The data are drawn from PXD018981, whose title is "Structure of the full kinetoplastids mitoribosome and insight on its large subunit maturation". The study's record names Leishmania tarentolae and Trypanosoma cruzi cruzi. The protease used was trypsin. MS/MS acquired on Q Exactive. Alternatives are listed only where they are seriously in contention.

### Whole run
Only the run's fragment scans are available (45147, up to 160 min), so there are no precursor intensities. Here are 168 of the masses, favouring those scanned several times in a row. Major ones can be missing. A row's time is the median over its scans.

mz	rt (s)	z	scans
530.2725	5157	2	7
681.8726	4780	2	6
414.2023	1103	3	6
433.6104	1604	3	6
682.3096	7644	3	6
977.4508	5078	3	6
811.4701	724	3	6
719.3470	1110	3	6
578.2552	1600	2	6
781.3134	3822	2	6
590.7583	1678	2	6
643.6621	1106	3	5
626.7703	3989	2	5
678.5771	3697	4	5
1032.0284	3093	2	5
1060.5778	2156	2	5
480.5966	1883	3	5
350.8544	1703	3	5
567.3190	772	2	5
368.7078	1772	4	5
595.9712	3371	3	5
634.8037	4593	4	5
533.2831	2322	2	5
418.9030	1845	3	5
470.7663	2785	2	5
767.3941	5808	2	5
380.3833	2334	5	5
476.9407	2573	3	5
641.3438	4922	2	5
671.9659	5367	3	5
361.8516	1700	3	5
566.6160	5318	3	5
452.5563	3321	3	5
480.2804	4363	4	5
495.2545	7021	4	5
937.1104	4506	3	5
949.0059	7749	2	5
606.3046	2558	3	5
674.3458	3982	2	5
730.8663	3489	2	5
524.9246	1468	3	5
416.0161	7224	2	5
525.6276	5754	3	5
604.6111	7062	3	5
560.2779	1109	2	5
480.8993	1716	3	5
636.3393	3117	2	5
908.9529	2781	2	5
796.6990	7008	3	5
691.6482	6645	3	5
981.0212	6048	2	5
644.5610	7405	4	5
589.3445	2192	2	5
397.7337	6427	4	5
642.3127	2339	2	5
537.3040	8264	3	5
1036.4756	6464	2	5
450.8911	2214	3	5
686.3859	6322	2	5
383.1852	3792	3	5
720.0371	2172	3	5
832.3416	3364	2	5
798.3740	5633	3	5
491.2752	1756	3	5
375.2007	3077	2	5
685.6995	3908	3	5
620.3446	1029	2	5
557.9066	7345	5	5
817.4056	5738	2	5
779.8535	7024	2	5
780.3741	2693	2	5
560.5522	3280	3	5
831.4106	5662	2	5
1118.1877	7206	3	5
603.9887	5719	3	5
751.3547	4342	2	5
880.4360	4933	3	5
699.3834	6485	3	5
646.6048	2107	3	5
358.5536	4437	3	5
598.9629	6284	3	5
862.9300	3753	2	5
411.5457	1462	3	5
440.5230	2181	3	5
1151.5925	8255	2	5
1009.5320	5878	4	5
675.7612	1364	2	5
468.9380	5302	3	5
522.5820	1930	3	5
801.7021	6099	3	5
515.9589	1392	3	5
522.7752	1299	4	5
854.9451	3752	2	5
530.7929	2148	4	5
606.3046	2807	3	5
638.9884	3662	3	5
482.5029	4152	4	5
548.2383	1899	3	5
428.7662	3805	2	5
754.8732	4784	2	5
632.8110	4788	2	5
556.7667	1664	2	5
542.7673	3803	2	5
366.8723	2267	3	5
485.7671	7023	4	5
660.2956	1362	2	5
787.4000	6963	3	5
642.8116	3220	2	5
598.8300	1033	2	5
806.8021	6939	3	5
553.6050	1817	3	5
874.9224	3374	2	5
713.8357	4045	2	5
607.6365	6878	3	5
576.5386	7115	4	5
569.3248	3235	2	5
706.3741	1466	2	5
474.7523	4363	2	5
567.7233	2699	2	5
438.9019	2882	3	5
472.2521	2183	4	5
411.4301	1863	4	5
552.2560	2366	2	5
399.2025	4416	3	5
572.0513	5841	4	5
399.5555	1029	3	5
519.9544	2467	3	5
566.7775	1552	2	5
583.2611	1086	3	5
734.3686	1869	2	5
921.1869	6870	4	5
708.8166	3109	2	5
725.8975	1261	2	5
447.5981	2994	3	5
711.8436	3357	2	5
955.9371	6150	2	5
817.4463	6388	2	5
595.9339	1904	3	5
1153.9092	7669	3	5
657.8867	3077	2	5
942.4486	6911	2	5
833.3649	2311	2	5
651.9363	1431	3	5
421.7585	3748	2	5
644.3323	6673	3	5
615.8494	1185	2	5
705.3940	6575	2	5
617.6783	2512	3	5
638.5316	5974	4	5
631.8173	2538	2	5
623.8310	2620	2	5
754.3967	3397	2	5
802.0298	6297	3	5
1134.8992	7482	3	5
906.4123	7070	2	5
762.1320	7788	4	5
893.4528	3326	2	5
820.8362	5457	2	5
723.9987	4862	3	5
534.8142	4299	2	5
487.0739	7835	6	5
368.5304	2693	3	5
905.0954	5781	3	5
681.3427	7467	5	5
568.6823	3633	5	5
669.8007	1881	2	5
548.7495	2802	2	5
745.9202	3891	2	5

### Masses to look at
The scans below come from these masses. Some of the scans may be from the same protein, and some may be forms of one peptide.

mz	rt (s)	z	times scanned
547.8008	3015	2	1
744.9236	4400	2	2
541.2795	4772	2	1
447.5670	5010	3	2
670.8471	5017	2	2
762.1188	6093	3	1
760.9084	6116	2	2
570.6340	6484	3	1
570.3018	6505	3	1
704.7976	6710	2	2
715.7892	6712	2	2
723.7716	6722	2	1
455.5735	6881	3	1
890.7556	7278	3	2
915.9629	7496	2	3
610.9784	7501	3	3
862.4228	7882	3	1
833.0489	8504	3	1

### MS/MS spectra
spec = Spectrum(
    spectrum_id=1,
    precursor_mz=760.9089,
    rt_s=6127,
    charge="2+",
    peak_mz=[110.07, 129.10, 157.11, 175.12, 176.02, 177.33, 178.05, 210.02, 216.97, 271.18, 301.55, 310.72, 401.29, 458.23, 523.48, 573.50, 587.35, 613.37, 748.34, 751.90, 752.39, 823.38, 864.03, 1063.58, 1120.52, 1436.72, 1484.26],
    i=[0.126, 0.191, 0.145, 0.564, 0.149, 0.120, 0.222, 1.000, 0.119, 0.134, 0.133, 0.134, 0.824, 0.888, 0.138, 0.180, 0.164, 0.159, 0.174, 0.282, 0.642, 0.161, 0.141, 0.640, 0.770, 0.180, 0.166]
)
What it could be:
  RVSDAYLEADILR, good, 90%
Protein: RESC1/2 CYTH-like domain-containing protein (ECC02_007007, A0A7J6Y1I5, Trypanosoma cruzi)
Fragment assignments: y1-18 = 157.11; y1 = 175.12; y2-17 = 271.18; y3 = 401.29; b4 = 458.23; y5 = 587.35; p-18(2+) = 751.90; p-17(2+) = 752.39; y9 = 1063.58; b10 = 1120.52

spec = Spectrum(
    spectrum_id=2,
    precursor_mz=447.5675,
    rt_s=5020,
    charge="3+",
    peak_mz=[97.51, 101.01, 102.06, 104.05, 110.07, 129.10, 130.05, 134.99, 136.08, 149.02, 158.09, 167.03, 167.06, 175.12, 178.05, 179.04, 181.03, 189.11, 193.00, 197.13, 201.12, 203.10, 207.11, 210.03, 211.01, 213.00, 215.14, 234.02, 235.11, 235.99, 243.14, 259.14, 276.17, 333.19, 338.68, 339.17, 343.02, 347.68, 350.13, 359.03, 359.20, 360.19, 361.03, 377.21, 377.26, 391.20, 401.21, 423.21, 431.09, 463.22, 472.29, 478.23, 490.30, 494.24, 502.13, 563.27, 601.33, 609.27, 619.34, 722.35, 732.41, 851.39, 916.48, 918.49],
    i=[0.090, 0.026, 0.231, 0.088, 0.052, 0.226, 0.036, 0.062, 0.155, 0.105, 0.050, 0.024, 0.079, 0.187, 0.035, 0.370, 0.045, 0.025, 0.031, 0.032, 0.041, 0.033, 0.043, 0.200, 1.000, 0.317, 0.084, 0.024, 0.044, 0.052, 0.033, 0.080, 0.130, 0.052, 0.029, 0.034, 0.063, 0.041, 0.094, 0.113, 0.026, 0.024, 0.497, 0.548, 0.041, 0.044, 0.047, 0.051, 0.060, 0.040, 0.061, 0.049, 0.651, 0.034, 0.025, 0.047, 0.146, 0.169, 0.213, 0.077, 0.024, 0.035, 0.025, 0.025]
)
What it could be:
  MKYADLELTTR, firm, 99%
Protein: Uncharacterized protein (C3747_104g17, A0A2V2WFY8, Trypanosoma cruzi)
Fragment assignments: imm E = 102.06; imm M = 104.05; imm Y = 136.08; y1-17 = 158.09; y1 = 175.12; y3(2+) = 189.11; b3-18(2+) = 203.10; y2-17 = 259.14; y2 = 276.17; int YAD = 350.13; y3-18 = 359.20; y3-17 = 360.19; y3 = 377.21; b3 = 423.21; int YADL = 463.22; y4-18 = 472.29; int KYAD = 478.23; y4 = 490.30; b4 = 494.24; y5-18 = 601.33; b5 = 609.27; y5 = 619.34; b6 = 722.35; b7 = 851.39; y8 = 918.49

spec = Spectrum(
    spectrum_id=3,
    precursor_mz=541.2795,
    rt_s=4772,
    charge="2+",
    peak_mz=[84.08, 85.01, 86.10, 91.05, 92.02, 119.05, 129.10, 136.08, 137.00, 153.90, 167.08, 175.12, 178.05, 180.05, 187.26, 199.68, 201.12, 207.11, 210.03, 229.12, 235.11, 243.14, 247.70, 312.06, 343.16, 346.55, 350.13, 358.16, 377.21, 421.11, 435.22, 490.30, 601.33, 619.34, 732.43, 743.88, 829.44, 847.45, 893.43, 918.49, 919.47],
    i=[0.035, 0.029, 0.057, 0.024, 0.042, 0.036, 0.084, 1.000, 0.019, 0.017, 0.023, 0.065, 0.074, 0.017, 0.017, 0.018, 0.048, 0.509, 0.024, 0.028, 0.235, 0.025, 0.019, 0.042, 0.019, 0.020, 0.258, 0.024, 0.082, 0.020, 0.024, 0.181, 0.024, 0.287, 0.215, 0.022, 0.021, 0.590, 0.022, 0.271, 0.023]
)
Relative to scan 2, this peptide measures about 259.14 Da lighter. The peaks in common include that scan's y1, y3, y4, y5 and y8. Shifted by that mass: that scan's b4 to 235.11 (b2 here), b5 to 350.13 (b3 here).
What it could be:
  YADLELTTR, firm, 99%
Protein: Uncharacterized protein (C3747_104g17, A0A2V2WFY8, Trypanosoma cruzi)
Fragment assignments: imm L/I = 86.10; imm Y = 136.08; y1 = 175.12; int DL-28 = 201.12; a2 = 207.11; int DL = 229.12; b2 = 235.11; int LE = 243.14; b3 = 350.13; int DLE = 358.16; y3 = 377.21; y4 = 490.30; y5-18 = 601.33; y5 = 619.34; y6 = 732.43; y7-18 = 829.44; y7 = 847.45; y8 = 918.49

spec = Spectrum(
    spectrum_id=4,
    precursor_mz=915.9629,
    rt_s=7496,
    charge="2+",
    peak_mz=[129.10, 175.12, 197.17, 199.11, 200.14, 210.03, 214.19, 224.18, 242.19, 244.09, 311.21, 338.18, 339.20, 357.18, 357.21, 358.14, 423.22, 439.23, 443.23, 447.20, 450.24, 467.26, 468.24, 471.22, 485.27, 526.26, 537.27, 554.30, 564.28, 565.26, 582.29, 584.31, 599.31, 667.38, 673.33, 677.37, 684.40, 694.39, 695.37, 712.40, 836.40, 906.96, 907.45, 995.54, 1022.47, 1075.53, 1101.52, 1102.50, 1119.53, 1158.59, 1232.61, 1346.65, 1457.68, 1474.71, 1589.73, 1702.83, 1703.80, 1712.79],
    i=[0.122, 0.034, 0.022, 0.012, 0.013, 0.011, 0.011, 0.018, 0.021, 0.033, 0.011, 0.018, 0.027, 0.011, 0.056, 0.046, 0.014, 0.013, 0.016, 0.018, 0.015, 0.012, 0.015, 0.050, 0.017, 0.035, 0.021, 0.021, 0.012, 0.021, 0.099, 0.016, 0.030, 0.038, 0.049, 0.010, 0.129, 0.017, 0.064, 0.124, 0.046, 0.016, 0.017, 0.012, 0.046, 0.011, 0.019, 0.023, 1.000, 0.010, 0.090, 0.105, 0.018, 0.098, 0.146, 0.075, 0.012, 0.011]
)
What it could be:
  KLDQNIPWYFSTYR, firm, 99%
Protein: Uncharacterized protein (C3747_104g17, A0A2V2WFY8, Trypanosoma cruzi)
Fragment assignments: y1 = 175.12; a2 = 214.19; b2-18 = 224.18; b2 = 242.19; int DQ = 244.09; y2 = 338.18; b3-18 = 339.20; int LDQ = 357.18; b3 = 357.21; int DQN = 358.14; y3 = 439.23; int PWY = 447.20; b4-18 = 467.26; b4-17 = 468.24; int LDQN = 471.22; b4 = 485.27; y4 = 526.26; b5-17 = 582.29; b5 = 599.31; y5 = 673.33; a6 = 684.40; b6-18 = 694.39; b6-17 = 695.37; b6 = 712.40; y6 = 836.40; p-18(2+) = 906.96; p-17(2+) = 907.45; b8 = 995.54; y7 = 1022.47; y8-18 = 1101.52; y8-17 = 1102.50; y8 = 1119.53; b9 = 1158.59; y9 = 1232.61; y10 = 1346.65; y11-17 = 1457.68; y11 = 1474.71; y12 = 1589.73; y13 = 1702.83

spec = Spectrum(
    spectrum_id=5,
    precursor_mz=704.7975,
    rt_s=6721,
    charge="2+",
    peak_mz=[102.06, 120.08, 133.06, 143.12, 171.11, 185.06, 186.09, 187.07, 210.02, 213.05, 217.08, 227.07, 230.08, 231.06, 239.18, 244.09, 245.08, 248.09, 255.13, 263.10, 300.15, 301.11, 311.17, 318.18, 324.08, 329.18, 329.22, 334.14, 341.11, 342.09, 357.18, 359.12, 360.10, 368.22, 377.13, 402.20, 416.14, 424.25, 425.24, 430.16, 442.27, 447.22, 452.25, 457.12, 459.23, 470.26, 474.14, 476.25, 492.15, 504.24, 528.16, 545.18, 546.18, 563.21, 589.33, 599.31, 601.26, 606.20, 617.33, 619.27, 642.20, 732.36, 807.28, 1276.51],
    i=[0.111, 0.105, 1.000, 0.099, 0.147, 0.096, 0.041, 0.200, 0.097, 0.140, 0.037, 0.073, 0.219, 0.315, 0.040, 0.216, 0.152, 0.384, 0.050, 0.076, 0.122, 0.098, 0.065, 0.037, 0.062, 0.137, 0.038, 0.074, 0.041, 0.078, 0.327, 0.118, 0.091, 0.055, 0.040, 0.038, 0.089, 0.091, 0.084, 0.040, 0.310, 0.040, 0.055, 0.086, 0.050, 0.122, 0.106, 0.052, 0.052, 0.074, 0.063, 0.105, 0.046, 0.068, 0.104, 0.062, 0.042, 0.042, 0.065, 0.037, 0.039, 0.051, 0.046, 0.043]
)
What it could be:
  LGEGIFDANDEDN, firm, 99%
Protein: Uncharacterized protein (C3747_104g17, A0A2V2WFY8, Trypanosoma cruzi)
Fragment assignments: imm E = 102.06; imm F = 120.08; y1 = 133.06; a2 = 143.12; b2 = 171.11; int AN = 186.09; int GE = 187.07; int DE-28 = 217.08; int DE-18 = 227.07; y2-18 = 230.08; y2-17 = 231.06; int GEG = 244.09; int DE = 245.08; y2 = 248.09; int FD = 263.10; b3 = 300.15; int DAN = 301.11; int GIF = 318.18; a4 = 329.18; int FDA = 334.14; b4 = 357.18; y3-18 = 359.12; y3-17 = 360.10; y3 = 377.13; int DAND = 416.14; int ANDE = 430.16; a5 = 442.27; int EGIF = 447.22; b5-18 = 452.25; b5 = 470.26; y4-18 = 474.14; y4 = 492.15; a6 = 589.33; b6-18 = 599.31; y5 = 606.20; b6 = 617.33; b7 = 732.36; b12 = 1276.51

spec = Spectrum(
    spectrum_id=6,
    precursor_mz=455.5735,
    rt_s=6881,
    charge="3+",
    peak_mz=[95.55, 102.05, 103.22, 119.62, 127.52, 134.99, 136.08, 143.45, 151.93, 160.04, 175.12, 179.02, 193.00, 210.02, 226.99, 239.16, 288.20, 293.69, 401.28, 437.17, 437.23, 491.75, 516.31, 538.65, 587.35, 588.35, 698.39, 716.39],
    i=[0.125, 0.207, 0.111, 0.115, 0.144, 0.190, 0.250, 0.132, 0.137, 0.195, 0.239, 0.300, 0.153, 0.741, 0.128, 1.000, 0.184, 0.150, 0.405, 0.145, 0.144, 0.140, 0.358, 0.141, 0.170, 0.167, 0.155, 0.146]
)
Relative to scan 1, the neutral mass is about 156.10 Da lighter. The peaks in common include that scan's y1, y3 and y5.
What it could be:
  VSDAYLEADILR, firm, 99%
Protein: RESC1/2 CYTH-like domain-containing protein (ECC02_007007, A0A7J6Y1I5, Trypanosoma cruzi)
Fragment assignments: imm E = 102.05; imm Y = 136.08; y1 = 175.12; y2 = 288.20; y3 = 401.28; y4 = 516.31; y5 = 587.35; y6-18 = 698.39; y6 = 716.39

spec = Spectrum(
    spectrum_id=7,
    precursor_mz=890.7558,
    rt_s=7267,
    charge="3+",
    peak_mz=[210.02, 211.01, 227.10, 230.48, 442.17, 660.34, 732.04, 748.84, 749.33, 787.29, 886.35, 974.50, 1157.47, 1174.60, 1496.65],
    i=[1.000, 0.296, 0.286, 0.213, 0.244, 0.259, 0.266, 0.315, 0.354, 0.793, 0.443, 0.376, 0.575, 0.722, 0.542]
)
What it could be:
  STRESVQSVLSPELGDVVYC[+57.0215]C[+57.0215]ER, good, 90%
Protein: RESC1/2 CYTH-like domain-containing protein (ECC02_007007, A0A7J6Y1I5, Trypanosoma cruzi)
Fragment assignments: int PE = 227.10; b6 = 660.34; y12(2+) = 748.84; y5 = 787.29; y6 = 886.35; b9 = 974.50; y9 = 1157.47; b11 = 1174.60; y12 = 1496.65

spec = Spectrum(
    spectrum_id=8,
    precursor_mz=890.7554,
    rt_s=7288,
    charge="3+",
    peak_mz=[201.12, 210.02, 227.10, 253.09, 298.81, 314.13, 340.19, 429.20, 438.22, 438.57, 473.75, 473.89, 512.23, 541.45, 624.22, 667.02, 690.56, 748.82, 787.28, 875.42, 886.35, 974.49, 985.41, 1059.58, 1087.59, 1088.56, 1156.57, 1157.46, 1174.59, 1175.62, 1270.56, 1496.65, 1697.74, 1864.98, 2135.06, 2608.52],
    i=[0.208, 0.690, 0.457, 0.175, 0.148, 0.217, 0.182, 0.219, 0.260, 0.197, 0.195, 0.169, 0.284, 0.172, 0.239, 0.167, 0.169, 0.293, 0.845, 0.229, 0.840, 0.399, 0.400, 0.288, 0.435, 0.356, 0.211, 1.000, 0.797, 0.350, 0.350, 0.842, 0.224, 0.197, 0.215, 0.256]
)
Same precursor as scan 7 and at about the same time. Recurring here: scan 7's b9, b11, y5, y6, y9, y12 and y12(2+).
What it could be:
  STRESVQSVLSPELGDVVYC[+57.0215]C[+57.0215]ER, good, 90%
Protein: RESC1/2 CYTH-like domain-containing protein (ECC02_007007, A0A7J6Y1I5, Trypanosoma cruzi)
Fragment assignments: int LS = 201.12; int PE = 227.10; int SPE = 314.13; int PEL = 340.19; b8(2+) = 438.22; int PELGD = 512.23; y4 = 624.22; y12(2+) = 748.82; y5 = 787.28; b8 = 875.42; y6 = 886.35; b9 = 974.49; y7 = 985.41; a10 = 1059.58; b10 = 1087.59; y9 = 1157.46; b11 = 1174.59; y10 = 1270.56; y12 = 1496.65

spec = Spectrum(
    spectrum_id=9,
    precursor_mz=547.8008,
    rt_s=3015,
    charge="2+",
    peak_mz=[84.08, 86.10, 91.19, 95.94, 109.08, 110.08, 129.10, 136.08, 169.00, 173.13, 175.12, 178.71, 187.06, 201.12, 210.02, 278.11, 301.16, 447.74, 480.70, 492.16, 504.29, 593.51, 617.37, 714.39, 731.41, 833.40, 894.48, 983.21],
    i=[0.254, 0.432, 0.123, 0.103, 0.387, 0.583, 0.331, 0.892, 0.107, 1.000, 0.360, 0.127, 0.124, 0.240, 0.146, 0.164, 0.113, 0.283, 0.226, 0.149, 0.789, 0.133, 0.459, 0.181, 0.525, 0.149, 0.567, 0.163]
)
What it could be:
  SLYNLGGSKR, good, 90%
Protein: Keratin, type II cytoskeletal 5 (KRT5, P13647, Homo sapiens) (or a close relative), a common contaminant
Fragment assignments: imm K-17 = 84.08; imm L/I = 86.10; imm Y = 136.08; a2 = 173.13; y1 = 175.12; b2 = 201.12; int YN = 278.11; y8(2+) = 447.74; y5 = 504.29; y6 = 617.37; y7-17 = 714.39; y7 = 731.41; y8 = 894.48

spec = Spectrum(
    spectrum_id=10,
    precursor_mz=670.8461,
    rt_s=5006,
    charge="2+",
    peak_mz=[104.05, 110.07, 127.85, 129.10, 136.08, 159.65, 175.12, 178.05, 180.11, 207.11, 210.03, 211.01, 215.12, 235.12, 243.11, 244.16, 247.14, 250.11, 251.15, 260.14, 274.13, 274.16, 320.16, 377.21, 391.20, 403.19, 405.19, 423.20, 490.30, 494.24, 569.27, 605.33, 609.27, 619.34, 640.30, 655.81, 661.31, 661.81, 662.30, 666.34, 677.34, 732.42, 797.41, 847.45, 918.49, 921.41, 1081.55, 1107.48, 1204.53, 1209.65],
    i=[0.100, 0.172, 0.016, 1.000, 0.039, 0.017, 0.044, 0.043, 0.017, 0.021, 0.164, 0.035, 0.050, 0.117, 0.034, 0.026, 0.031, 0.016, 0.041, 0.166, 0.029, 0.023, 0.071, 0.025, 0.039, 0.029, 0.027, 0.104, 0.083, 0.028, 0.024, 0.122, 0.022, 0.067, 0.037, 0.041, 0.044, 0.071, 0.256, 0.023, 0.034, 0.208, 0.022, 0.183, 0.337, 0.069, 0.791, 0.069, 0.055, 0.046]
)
The same neutral mass as scan 2, at another charge and at about the same time. The peaks in common include scan 2's b3, b4, b5, y1, y3, y4, y5 and y8.
What it could be:
  MKYADLELTTR, firm, 99%
Protein: Uncharacterized protein (C3747_104g17, A0A2V2WFY8, Trypanosoma cruzi)
Fragment assignments: imm M = 104.05; imm Y = 136.08; y1 = 175.12; b2-17 = 243.11; b2 = 260.14; y3 = 377.21; b3-18 = 405.19; b3 = 423.20; y4 = 490.30; b4 = 494.24; y10(2+) = 605.33; b5 = 609.27; y5 = 619.34; y6 = 732.42; y7 = 847.45; y8 = 918.49; y9 = 1081.55; y10 = 1209.65

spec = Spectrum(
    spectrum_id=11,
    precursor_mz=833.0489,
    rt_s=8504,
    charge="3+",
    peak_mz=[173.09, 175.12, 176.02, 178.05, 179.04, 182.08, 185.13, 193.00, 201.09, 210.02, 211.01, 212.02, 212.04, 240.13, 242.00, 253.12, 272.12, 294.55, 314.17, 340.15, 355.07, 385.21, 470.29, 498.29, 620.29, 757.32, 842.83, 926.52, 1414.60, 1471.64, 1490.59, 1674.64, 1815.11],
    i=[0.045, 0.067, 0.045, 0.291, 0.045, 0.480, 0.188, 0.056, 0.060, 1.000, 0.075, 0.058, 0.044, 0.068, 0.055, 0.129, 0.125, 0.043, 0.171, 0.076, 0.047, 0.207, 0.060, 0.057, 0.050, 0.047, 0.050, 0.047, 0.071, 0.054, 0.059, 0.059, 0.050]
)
What it could be:
  LAEALEEGMEELMAHTMTAVSAY, good, 90%
Protein: RESC1/2 CYTH-like domain-containing protein (ECC02_007007, A0A7J6Y1I5, Trypanosoma cruzi)
Fragment assignments: y1 = 182.08; b2 = 185.13; y2 = 253.12; int AEA = 272.12; b3 = 314.17; y3 = 340.15; b4 = 385.21; a5 = 470.29; b5 = 498.29

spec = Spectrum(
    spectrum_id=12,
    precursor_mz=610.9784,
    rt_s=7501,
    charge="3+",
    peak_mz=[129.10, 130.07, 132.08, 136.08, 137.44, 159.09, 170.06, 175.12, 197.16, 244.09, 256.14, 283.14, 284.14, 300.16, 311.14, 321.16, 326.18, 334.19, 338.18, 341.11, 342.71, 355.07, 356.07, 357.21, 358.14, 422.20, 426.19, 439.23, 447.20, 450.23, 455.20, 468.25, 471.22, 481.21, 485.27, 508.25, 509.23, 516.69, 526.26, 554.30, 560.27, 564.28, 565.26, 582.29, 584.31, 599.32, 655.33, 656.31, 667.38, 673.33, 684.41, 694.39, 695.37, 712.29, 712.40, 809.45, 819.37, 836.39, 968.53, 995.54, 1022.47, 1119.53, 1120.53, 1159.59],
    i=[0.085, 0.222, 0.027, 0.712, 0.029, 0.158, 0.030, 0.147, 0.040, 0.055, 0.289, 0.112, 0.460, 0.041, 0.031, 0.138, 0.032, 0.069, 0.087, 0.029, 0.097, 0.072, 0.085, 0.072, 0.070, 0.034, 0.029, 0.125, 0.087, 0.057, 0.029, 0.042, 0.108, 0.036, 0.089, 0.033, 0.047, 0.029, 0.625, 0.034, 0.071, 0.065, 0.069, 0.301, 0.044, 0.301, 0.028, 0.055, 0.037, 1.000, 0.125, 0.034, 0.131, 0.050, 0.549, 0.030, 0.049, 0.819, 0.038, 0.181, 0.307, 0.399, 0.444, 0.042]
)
The same neutral mass as scan 4, in a different charge state and at about the same time. Recurring here: scan 4's y1, y2, y3, y4, y5, y6, y7 and y8.
What it could be:
  KLDQNIPWYFSTYR, firm, 99%
Protein: Uncharacterized protein (C3747_104g17, A0A2V2WFY8, Trypanosoma cruzi)
Fragment assignments: imm Y = 136.08; imm W = 159.09; y1 = 175.12; int DQ = 244.09; int PW-28 = 256.14; int YF-28 = 283.14; int PW = 284.14; b5(2+) = 300.16; int YF = 311.14; y2-17 = 321.16; y2 = 338.18; b3 = 357.21; int DQN = 358.14; y3-17 = 422.20; y3 = 439.23; int PWY = 447.20; b4-17 = 468.25; int LDQN = 471.22; b4 = 485.27; y4-18 = 508.25; y4-17 = 509.23; y4 = 526.26; y8(2+) = 560.27; b5-17 = 582.29; b5 = 599.32; y5-18 = 655.33; y5-17 = 656.31; y5 = 673.33; a6 = 684.41; b6-18 = 694.39; b6-17 = 695.37; b6 = 712.40; b7 = 809.45; y6-17 = 819.37; y6 = 836.39; b8 = 995.54; y7 = 1022.47; y8 = 1119.53; y8 isotope = 1120.53

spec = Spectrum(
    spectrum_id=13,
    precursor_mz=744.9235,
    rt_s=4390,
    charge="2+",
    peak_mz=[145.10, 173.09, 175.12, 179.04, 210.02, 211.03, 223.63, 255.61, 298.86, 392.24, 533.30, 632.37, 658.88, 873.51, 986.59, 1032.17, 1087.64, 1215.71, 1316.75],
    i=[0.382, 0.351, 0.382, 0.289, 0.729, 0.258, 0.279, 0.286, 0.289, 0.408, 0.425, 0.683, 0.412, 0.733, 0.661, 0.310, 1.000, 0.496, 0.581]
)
What it could be:
  TATGATLQLVETKR, firm, 99%
Protein: RESC1/2 CYTH-like domain-containing protein (ECC02_007007, A0A7J6Y1I5, Trypanosoma cruzi)
Fragment assignments: a2 = 145.10; b2 = 173.09; y1 = 175.12; y4 = 533.30; y5 = 632.37; y12(2+) = 658.88; y7 = 873.51; y8 = 986.59; y9 = 1087.64; y11 = 1215.71; y12 = 1316.75

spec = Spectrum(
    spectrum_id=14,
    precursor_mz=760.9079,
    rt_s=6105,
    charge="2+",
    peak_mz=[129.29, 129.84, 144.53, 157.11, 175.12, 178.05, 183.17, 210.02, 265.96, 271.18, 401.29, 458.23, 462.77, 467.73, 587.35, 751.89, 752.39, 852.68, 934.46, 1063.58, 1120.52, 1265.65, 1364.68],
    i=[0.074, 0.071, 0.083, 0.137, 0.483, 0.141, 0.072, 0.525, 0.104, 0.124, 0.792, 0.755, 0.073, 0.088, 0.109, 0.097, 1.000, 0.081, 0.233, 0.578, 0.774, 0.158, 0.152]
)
The same precursor as scan 1 and at about the same time. The peaks in common include that scan's b4, b10, y1, y3, y5 and y9.
What it could be:
  RVSDAYLEADILR, good, 90%
Protein: RESC1/2 CYTH-like domain-containing protein (ECC02_007007, A0A7J6Y1I5, Trypanosoma cruzi)
Fragment assignments: y1-18 = 157.11; y1 = 175.12; y2-17 = 271.18; y3 = 401.29; b4 = 458.23; b8(2+) = 467.73; y5 = 587.35; p-18(2+) = 751.89; p-17(2+) = 752.39; b8 = 934.46; y9 = 1063.58; b10 = 1120.52

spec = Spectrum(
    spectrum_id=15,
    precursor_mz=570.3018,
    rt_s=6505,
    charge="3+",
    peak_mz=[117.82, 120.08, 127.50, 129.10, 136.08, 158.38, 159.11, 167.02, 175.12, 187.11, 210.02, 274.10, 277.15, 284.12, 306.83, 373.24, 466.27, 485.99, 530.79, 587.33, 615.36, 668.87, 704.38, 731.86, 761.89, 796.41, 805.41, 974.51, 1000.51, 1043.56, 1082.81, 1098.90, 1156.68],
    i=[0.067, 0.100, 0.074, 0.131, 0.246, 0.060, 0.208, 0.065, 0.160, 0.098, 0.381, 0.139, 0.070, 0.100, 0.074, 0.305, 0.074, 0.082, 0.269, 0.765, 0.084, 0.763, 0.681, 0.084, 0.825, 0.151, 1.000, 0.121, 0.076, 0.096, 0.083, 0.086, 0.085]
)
What it could be:
  VSDAYLEADILRSTR, firm, 99%
Protein: RESC1/2 CYTH-like domain-containing protein (ECC02_007007, A0A7J6Y1I5, Trypanosoma cruzi)
Fragment assignments: imm Y = 136.08; a2 = 159.11; y1 = 175.12; b2 = 187.11; int SDA = 274.10; int YL = 277.15; b3-18 = 284.12; y6(2+) = 373.24; y8(2+) = 466.27; y9(2+) = 530.79; y10(2+) = 587.33; y5-17 = 615.36; y11(2+) = 668.87; y12(2+) = 704.38; y13(2+) = 761.89; y14-18(2+) = 796.41; y14(2+) = 805.41; y9-17 = 1043.56

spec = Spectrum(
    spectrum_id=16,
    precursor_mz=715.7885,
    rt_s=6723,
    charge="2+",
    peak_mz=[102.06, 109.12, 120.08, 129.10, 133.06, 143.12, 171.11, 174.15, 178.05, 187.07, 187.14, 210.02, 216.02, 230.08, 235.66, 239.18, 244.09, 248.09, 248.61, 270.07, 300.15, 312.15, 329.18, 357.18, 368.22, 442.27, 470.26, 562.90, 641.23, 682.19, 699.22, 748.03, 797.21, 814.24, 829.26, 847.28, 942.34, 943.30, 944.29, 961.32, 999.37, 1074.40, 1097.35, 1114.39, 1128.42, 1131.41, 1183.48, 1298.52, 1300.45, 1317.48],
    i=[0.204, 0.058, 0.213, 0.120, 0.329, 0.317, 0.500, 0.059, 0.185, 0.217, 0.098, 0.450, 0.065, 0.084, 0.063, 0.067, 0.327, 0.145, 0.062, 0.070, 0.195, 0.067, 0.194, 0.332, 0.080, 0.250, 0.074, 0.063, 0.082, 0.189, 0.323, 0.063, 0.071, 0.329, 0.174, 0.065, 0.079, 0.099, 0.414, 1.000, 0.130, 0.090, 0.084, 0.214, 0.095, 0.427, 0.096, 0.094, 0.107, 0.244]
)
Relative to scan 5, this peptide measures about 21.98 Da heavier. Shared peaks include scan 5's b2, b3, b4, b5, y1 and y2. Shifted by that mass: that scan's b12 to 1298.52.
What it could be:
  LGEGIFDANDEDN and a sodium ion in place of a proton (+21.982 Da), position not fixed by the fragments, good, 90%
Protein: Uncharacterized protein (C3747_104g17, A0A2V2WFY8, Trypanosoma cruzi)
Fragment assignments: imm E = 102.06; imm F = 120.08; y1 = 133.06; a2 = 143.12; b2 = 171.11; int GE = 187.07; y2-18 = 230.08; int GEG = 244.09; y2 = 248.09; b3 = 300.15; a4 = 329.18; b4 = 357.18; a5 = 442.27; b5 = 470.26; y6-17 = 682.19; y6 = 699.22; y7-17 = 797.21; y7 = 814.24; y8-18 = 943.30; y8-17 = 944.29; y8 = 961.32; y9 = 1074.40; y10-17 = 1114.39; y10 = 1131.41; b11 = 1183.48; b12 = 1298.52; y12-17 = 1300.45; y12 = 1317.48

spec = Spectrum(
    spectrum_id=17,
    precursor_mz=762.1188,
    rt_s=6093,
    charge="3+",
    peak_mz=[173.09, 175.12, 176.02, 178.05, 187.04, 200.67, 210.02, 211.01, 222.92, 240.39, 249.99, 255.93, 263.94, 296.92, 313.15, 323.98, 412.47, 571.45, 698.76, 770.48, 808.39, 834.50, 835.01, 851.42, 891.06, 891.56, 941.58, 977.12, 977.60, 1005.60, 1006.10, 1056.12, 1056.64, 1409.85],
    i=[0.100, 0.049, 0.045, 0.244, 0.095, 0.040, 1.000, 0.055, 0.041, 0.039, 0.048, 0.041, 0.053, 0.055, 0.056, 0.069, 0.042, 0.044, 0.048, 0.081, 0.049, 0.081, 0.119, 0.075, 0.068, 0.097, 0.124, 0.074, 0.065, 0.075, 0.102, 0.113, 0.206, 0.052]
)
What it could be:
  TATGATLQLVETKRTPLIITR via the M+1 peak, good, 90%
Protein: RESC1/2 CYTH-like domain-containing protein (ECC02_007007, A0A7J6Y1I5, Trypanosoma cruzi)
Fragment assignments: b2 = 173.09; y1 = 175.12; b4-18 = 313.15; y13(2+) = 770.48; y14(2+) = 834.50; y15(2+) = 891.06; y15(2+) isotope = 891.56; y16(2+) = 941.58; y18(2+) = 1005.60; y18(2+) isotope = 1006.10; y19(2+) = 1056.12; y12-17 = 1409.85

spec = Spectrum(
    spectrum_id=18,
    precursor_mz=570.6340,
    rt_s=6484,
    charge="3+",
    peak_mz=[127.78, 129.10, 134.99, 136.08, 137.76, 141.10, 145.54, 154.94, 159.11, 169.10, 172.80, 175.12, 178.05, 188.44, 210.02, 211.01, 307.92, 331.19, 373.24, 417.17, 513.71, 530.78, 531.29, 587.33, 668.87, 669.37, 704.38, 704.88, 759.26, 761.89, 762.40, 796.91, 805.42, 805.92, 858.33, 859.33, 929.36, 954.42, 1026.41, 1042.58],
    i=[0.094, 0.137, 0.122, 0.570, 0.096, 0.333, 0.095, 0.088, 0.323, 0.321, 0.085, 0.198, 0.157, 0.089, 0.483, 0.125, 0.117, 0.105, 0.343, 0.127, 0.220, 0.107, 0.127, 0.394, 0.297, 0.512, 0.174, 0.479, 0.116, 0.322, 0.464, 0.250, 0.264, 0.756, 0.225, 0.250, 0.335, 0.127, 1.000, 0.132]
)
What it could be:
  VSDAYLEADILRSTR via the M+1 peak, firm, 99%
Protein: RESC1/2 CYTH-like domain-containing protein (ECC02_007007, A0A7J6Y1I5, Trypanosoma cruzi)
Fragment assignments: imm Y = 136.08; a2 = 159.11; b2-18 = 169.10; y1 = 175.12; y6(2+) = 373.24; y9(2+) = 530.78; y9(2+) isotope = 531.29; y10(2+) = 587.33; y11(2+) = 668.87; y11(2+) isotope = 669.37; y12(2+) = 704.38; y12(2+) isotope = 704.88; y13(2+) = 761.89; y13(2+) isotope = 762.40; y14-17(2+) = 796.91; y14(2+) = 805.42; y14(2+) isotope = 805.92

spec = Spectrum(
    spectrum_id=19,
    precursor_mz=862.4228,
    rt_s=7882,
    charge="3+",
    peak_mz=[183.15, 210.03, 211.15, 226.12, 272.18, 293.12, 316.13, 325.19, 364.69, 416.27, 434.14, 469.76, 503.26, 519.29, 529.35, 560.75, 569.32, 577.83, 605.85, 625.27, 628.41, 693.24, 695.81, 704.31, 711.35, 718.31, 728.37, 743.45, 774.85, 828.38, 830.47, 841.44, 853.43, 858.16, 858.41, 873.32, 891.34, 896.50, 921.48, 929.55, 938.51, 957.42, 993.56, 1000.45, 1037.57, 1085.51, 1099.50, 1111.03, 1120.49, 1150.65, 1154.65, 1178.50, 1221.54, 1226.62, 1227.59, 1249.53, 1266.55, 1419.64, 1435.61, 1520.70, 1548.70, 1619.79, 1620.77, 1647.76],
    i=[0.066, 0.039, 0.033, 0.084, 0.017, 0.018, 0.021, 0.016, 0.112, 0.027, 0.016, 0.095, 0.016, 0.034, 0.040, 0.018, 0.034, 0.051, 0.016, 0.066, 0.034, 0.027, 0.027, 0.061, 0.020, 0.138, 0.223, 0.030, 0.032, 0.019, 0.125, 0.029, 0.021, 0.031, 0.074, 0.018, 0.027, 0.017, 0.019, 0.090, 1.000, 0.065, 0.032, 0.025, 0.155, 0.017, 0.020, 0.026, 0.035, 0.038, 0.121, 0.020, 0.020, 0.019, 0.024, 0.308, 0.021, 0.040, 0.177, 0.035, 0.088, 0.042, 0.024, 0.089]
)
What it could be:
  AGDEGERLEYEWIVPLPQQAER, good, 90%
Protein: RESC1/2 CYTH-like domain-containing protein (ECC02_007007, A0A7J6Y1I5, Trypanosoma cruzi)
Fragment assignments: int PQ = 226.12; y6(2+) = 364.69; y8(2+) = 469.76; y4 = 503.26; y9(2+) = 519.29; b10(2+) = 560.75; b11(2+) = 625.27; y6-17 = 711.35; b12(2+) = 718.31; y6 = 728.37; b13(2+) = 774.85; b8 = 828.38; y8-17 = 921.48; y8 = 938.51; b9 = 957.42; y9 = 1037.57; b10 = 1120.49; y10 = 1150.65; a11 = 1221.54; b11 = 1249.53; b12 = 1435.61; a13 = 1520.70; b13 = 1548.70; b14 = 1647.76

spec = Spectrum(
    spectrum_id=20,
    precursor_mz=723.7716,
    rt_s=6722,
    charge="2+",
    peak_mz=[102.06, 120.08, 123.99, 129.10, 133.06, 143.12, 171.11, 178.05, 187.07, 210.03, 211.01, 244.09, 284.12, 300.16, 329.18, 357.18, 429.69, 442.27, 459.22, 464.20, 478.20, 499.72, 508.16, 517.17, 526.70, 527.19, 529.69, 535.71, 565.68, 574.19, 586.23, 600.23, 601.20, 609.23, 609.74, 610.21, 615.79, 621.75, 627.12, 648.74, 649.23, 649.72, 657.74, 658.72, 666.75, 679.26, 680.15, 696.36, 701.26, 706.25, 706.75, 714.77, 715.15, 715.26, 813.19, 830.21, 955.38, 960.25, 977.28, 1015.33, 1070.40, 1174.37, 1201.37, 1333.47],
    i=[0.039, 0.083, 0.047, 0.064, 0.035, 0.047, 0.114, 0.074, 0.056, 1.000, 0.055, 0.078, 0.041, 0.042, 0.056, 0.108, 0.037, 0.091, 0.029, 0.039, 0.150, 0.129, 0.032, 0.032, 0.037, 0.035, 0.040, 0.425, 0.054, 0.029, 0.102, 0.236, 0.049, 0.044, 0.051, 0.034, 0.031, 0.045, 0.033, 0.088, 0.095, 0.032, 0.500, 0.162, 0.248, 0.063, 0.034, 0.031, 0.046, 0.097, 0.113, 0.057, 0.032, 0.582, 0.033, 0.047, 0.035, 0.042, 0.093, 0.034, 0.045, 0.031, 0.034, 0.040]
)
Against scan 5, the neutral mass is about 37.95 Da heavier. Recurring here: scan 5's b2, b3, b4 and y1.
What it could be:
  LGEGIFDANDEDN with a calcium ion in place of two protons (+37.947 Da) (unlocalised), fair, 75%
  anything else, speculative, 25%
Protein: Uncharacterized protein (C3747_104g17, A0A2V2WFY8, Trypanosoma cruzi), if the peptide is right
Fragment assignments: imm E = 102.06; imm F = 120.08; y1 = 133.06; a2 = 143.12; b2 = 171.11; int GEG = 244.09; b3 = 300.16; a4 = 329.18; b4 = 357.18; p-18(2+) = 714.77; p-17(2+) = 715.26; y7-17 = 813.19; y7 = 830.21; b9 = 955.38; y8-17 = 960.25; y8 = 977.28; b10 = 1070.40; y12 = 1333.47

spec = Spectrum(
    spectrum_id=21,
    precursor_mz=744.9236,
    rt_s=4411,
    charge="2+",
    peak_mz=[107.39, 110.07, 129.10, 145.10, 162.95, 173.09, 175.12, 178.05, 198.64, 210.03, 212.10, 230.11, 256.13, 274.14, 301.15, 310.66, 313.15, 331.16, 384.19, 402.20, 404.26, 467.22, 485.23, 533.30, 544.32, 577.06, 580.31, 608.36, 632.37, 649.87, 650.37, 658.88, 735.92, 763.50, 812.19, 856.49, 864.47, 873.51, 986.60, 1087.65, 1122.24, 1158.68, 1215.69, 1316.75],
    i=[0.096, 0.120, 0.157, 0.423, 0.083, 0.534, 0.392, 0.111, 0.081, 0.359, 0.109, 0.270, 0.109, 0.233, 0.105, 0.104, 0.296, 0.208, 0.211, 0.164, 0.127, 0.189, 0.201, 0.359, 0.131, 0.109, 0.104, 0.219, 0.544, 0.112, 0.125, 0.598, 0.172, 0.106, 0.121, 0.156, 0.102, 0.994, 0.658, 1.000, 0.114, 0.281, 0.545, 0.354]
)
The same precursor as scan 13 and at about the same time. Shared peaks include scan 13's y4, y5, y7, y8, y9, y11, y12 and y12(2+).
What it could be:
  TATGATLQLVETKR, firm, 99%
Protein: RESC1/2 CYTH-like domain-containing protein (ECC02_007007, A0A7J6Y1I5, Trypanosoma cruzi)
Fragment assignments: a2 = 145.10; b2 = 173.09; y1 = 175.12; int ATG-18 = 212.10; int ATG = 230.11; b3-18 = 256.13; b3 = 274.14; int ATGA = 301.15; b4-18 = 313.15; b4 = 331.16; b5-18 = 384.19; b5 = 402.20; y3 = 404.26; b6-18 = 485.23; y4 = 533.30; y9(2+) = 544.32; y11(2+) = 608.36; y5 = 632.37; y12-18(2+) = 649.87; y12-17(2+) = 650.37; y12(2+) = 658.88; p-18(2+) = 735.92; y7-17 = 856.49; y7 = 873.51; y8 = 986.60; y9 = 1087.65; y10 = 1158.68; y11 = 1215.69; y12 = 1316.75

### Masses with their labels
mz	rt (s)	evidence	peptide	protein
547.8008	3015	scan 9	SLYNLGGSKR	KRT5 of Homo sapiens (or a close relative), a contaminant
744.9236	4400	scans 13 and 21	TATGATLQLVETKR	RESC1/2 CYTH-like domain-containing protein (A0A7J6Y1I5)
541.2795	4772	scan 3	YADLELTTR	Uncharacterized protein (A0A2V2WFY8)
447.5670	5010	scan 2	MKYADLELTTR	Uncharacterized protein (A0A2V2WFY8)
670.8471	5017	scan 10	MKYADLELTTR	Uncharacterized protein (A0A2V2WFY8)
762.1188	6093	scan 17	TATGATLQLVETKRTPLIITR via the M+1 peak	RESC1/2 CYTH-like domain-containing protein (A0A7J6Y1I5)
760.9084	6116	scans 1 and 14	RVSDAYLEADILR	RESC1/2 CYTH-like domain-containing protein (A0A7J6Y1I5)
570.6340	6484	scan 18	VSDAYLEADILRSTR via the M+1 peak	RESC1/2 CYTH-like domain-containing protein (A0A7J6Y1I5)
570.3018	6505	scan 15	VSDAYLEADILRSTR	RESC1/2 CYTH-like domain-containing protein (A0A7J6Y1I5)
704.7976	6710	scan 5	LGEGIFDANDEDN	Uncharacterized protein (A0A2V2WFY8)
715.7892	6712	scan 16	LGEGIFDANDEDN and a sodium ion in place of a proton (+21.982 Da), position not fixed by the fragments	Uncharacterized protein (A0A2V2WFY8)
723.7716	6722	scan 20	LGEGIFDANDEDN + a calcium ion in place of two protons (+37.947 Da) (site open) (uncertain)	Uncharacterized protein (A0A2V2WFY8), if the peptide is right
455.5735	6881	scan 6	VSDAYLEADILR	RESC1/2 CYTH-like domain-containing protein (A0A7J6Y1I5)
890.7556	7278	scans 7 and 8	STRESVQSVLSPELGDVVYC[+57.0215]C[+57.0215]ER	RESC1/2 CYTH-like domain-containing protein (A0A7J6Y1I5)
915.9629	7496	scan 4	KLDQNIPWYFSTYR	Uncharacterized protein (A0A2V2WFY8)
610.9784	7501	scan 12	KLDQNIPWYFSTYR	Uncharacterized protein (A0A2V2WFY8)
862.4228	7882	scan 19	AGDEGERLEYEWIVPLPQQAER	RESC1/2 CYTH-like domain-containing protein (A0A7J6Y1I5)
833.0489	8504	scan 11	LAEALEEGMEELMAHTMTAVSAY	RESC1/2 CYTH-like domain-containing protein (A0A7J6Y1I5)

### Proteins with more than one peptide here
- Scans 1, 6, 7, 8, 11, 13, 14, 15, 17, 18, 19 and 21: 8 peptides of RESC1/2 CYTH-like domain-containing protein (ECC02_007007, A0A7J6Y1I5, Trypanosoma cruzi). These scans cover residues 359-394, 403-445 and 462-484 of its 484 residues.
- Scans 2, 3, 4, 5, 10, 12 and 16: 4 peptides of Uncharacterized protein (C3747_104g17, A0A2V2WFY8, Trypanosoma cruzi). These scans cover residues 10-20, 35-48 and 83-95 of its 95 residues. Scan 20 may belong here too.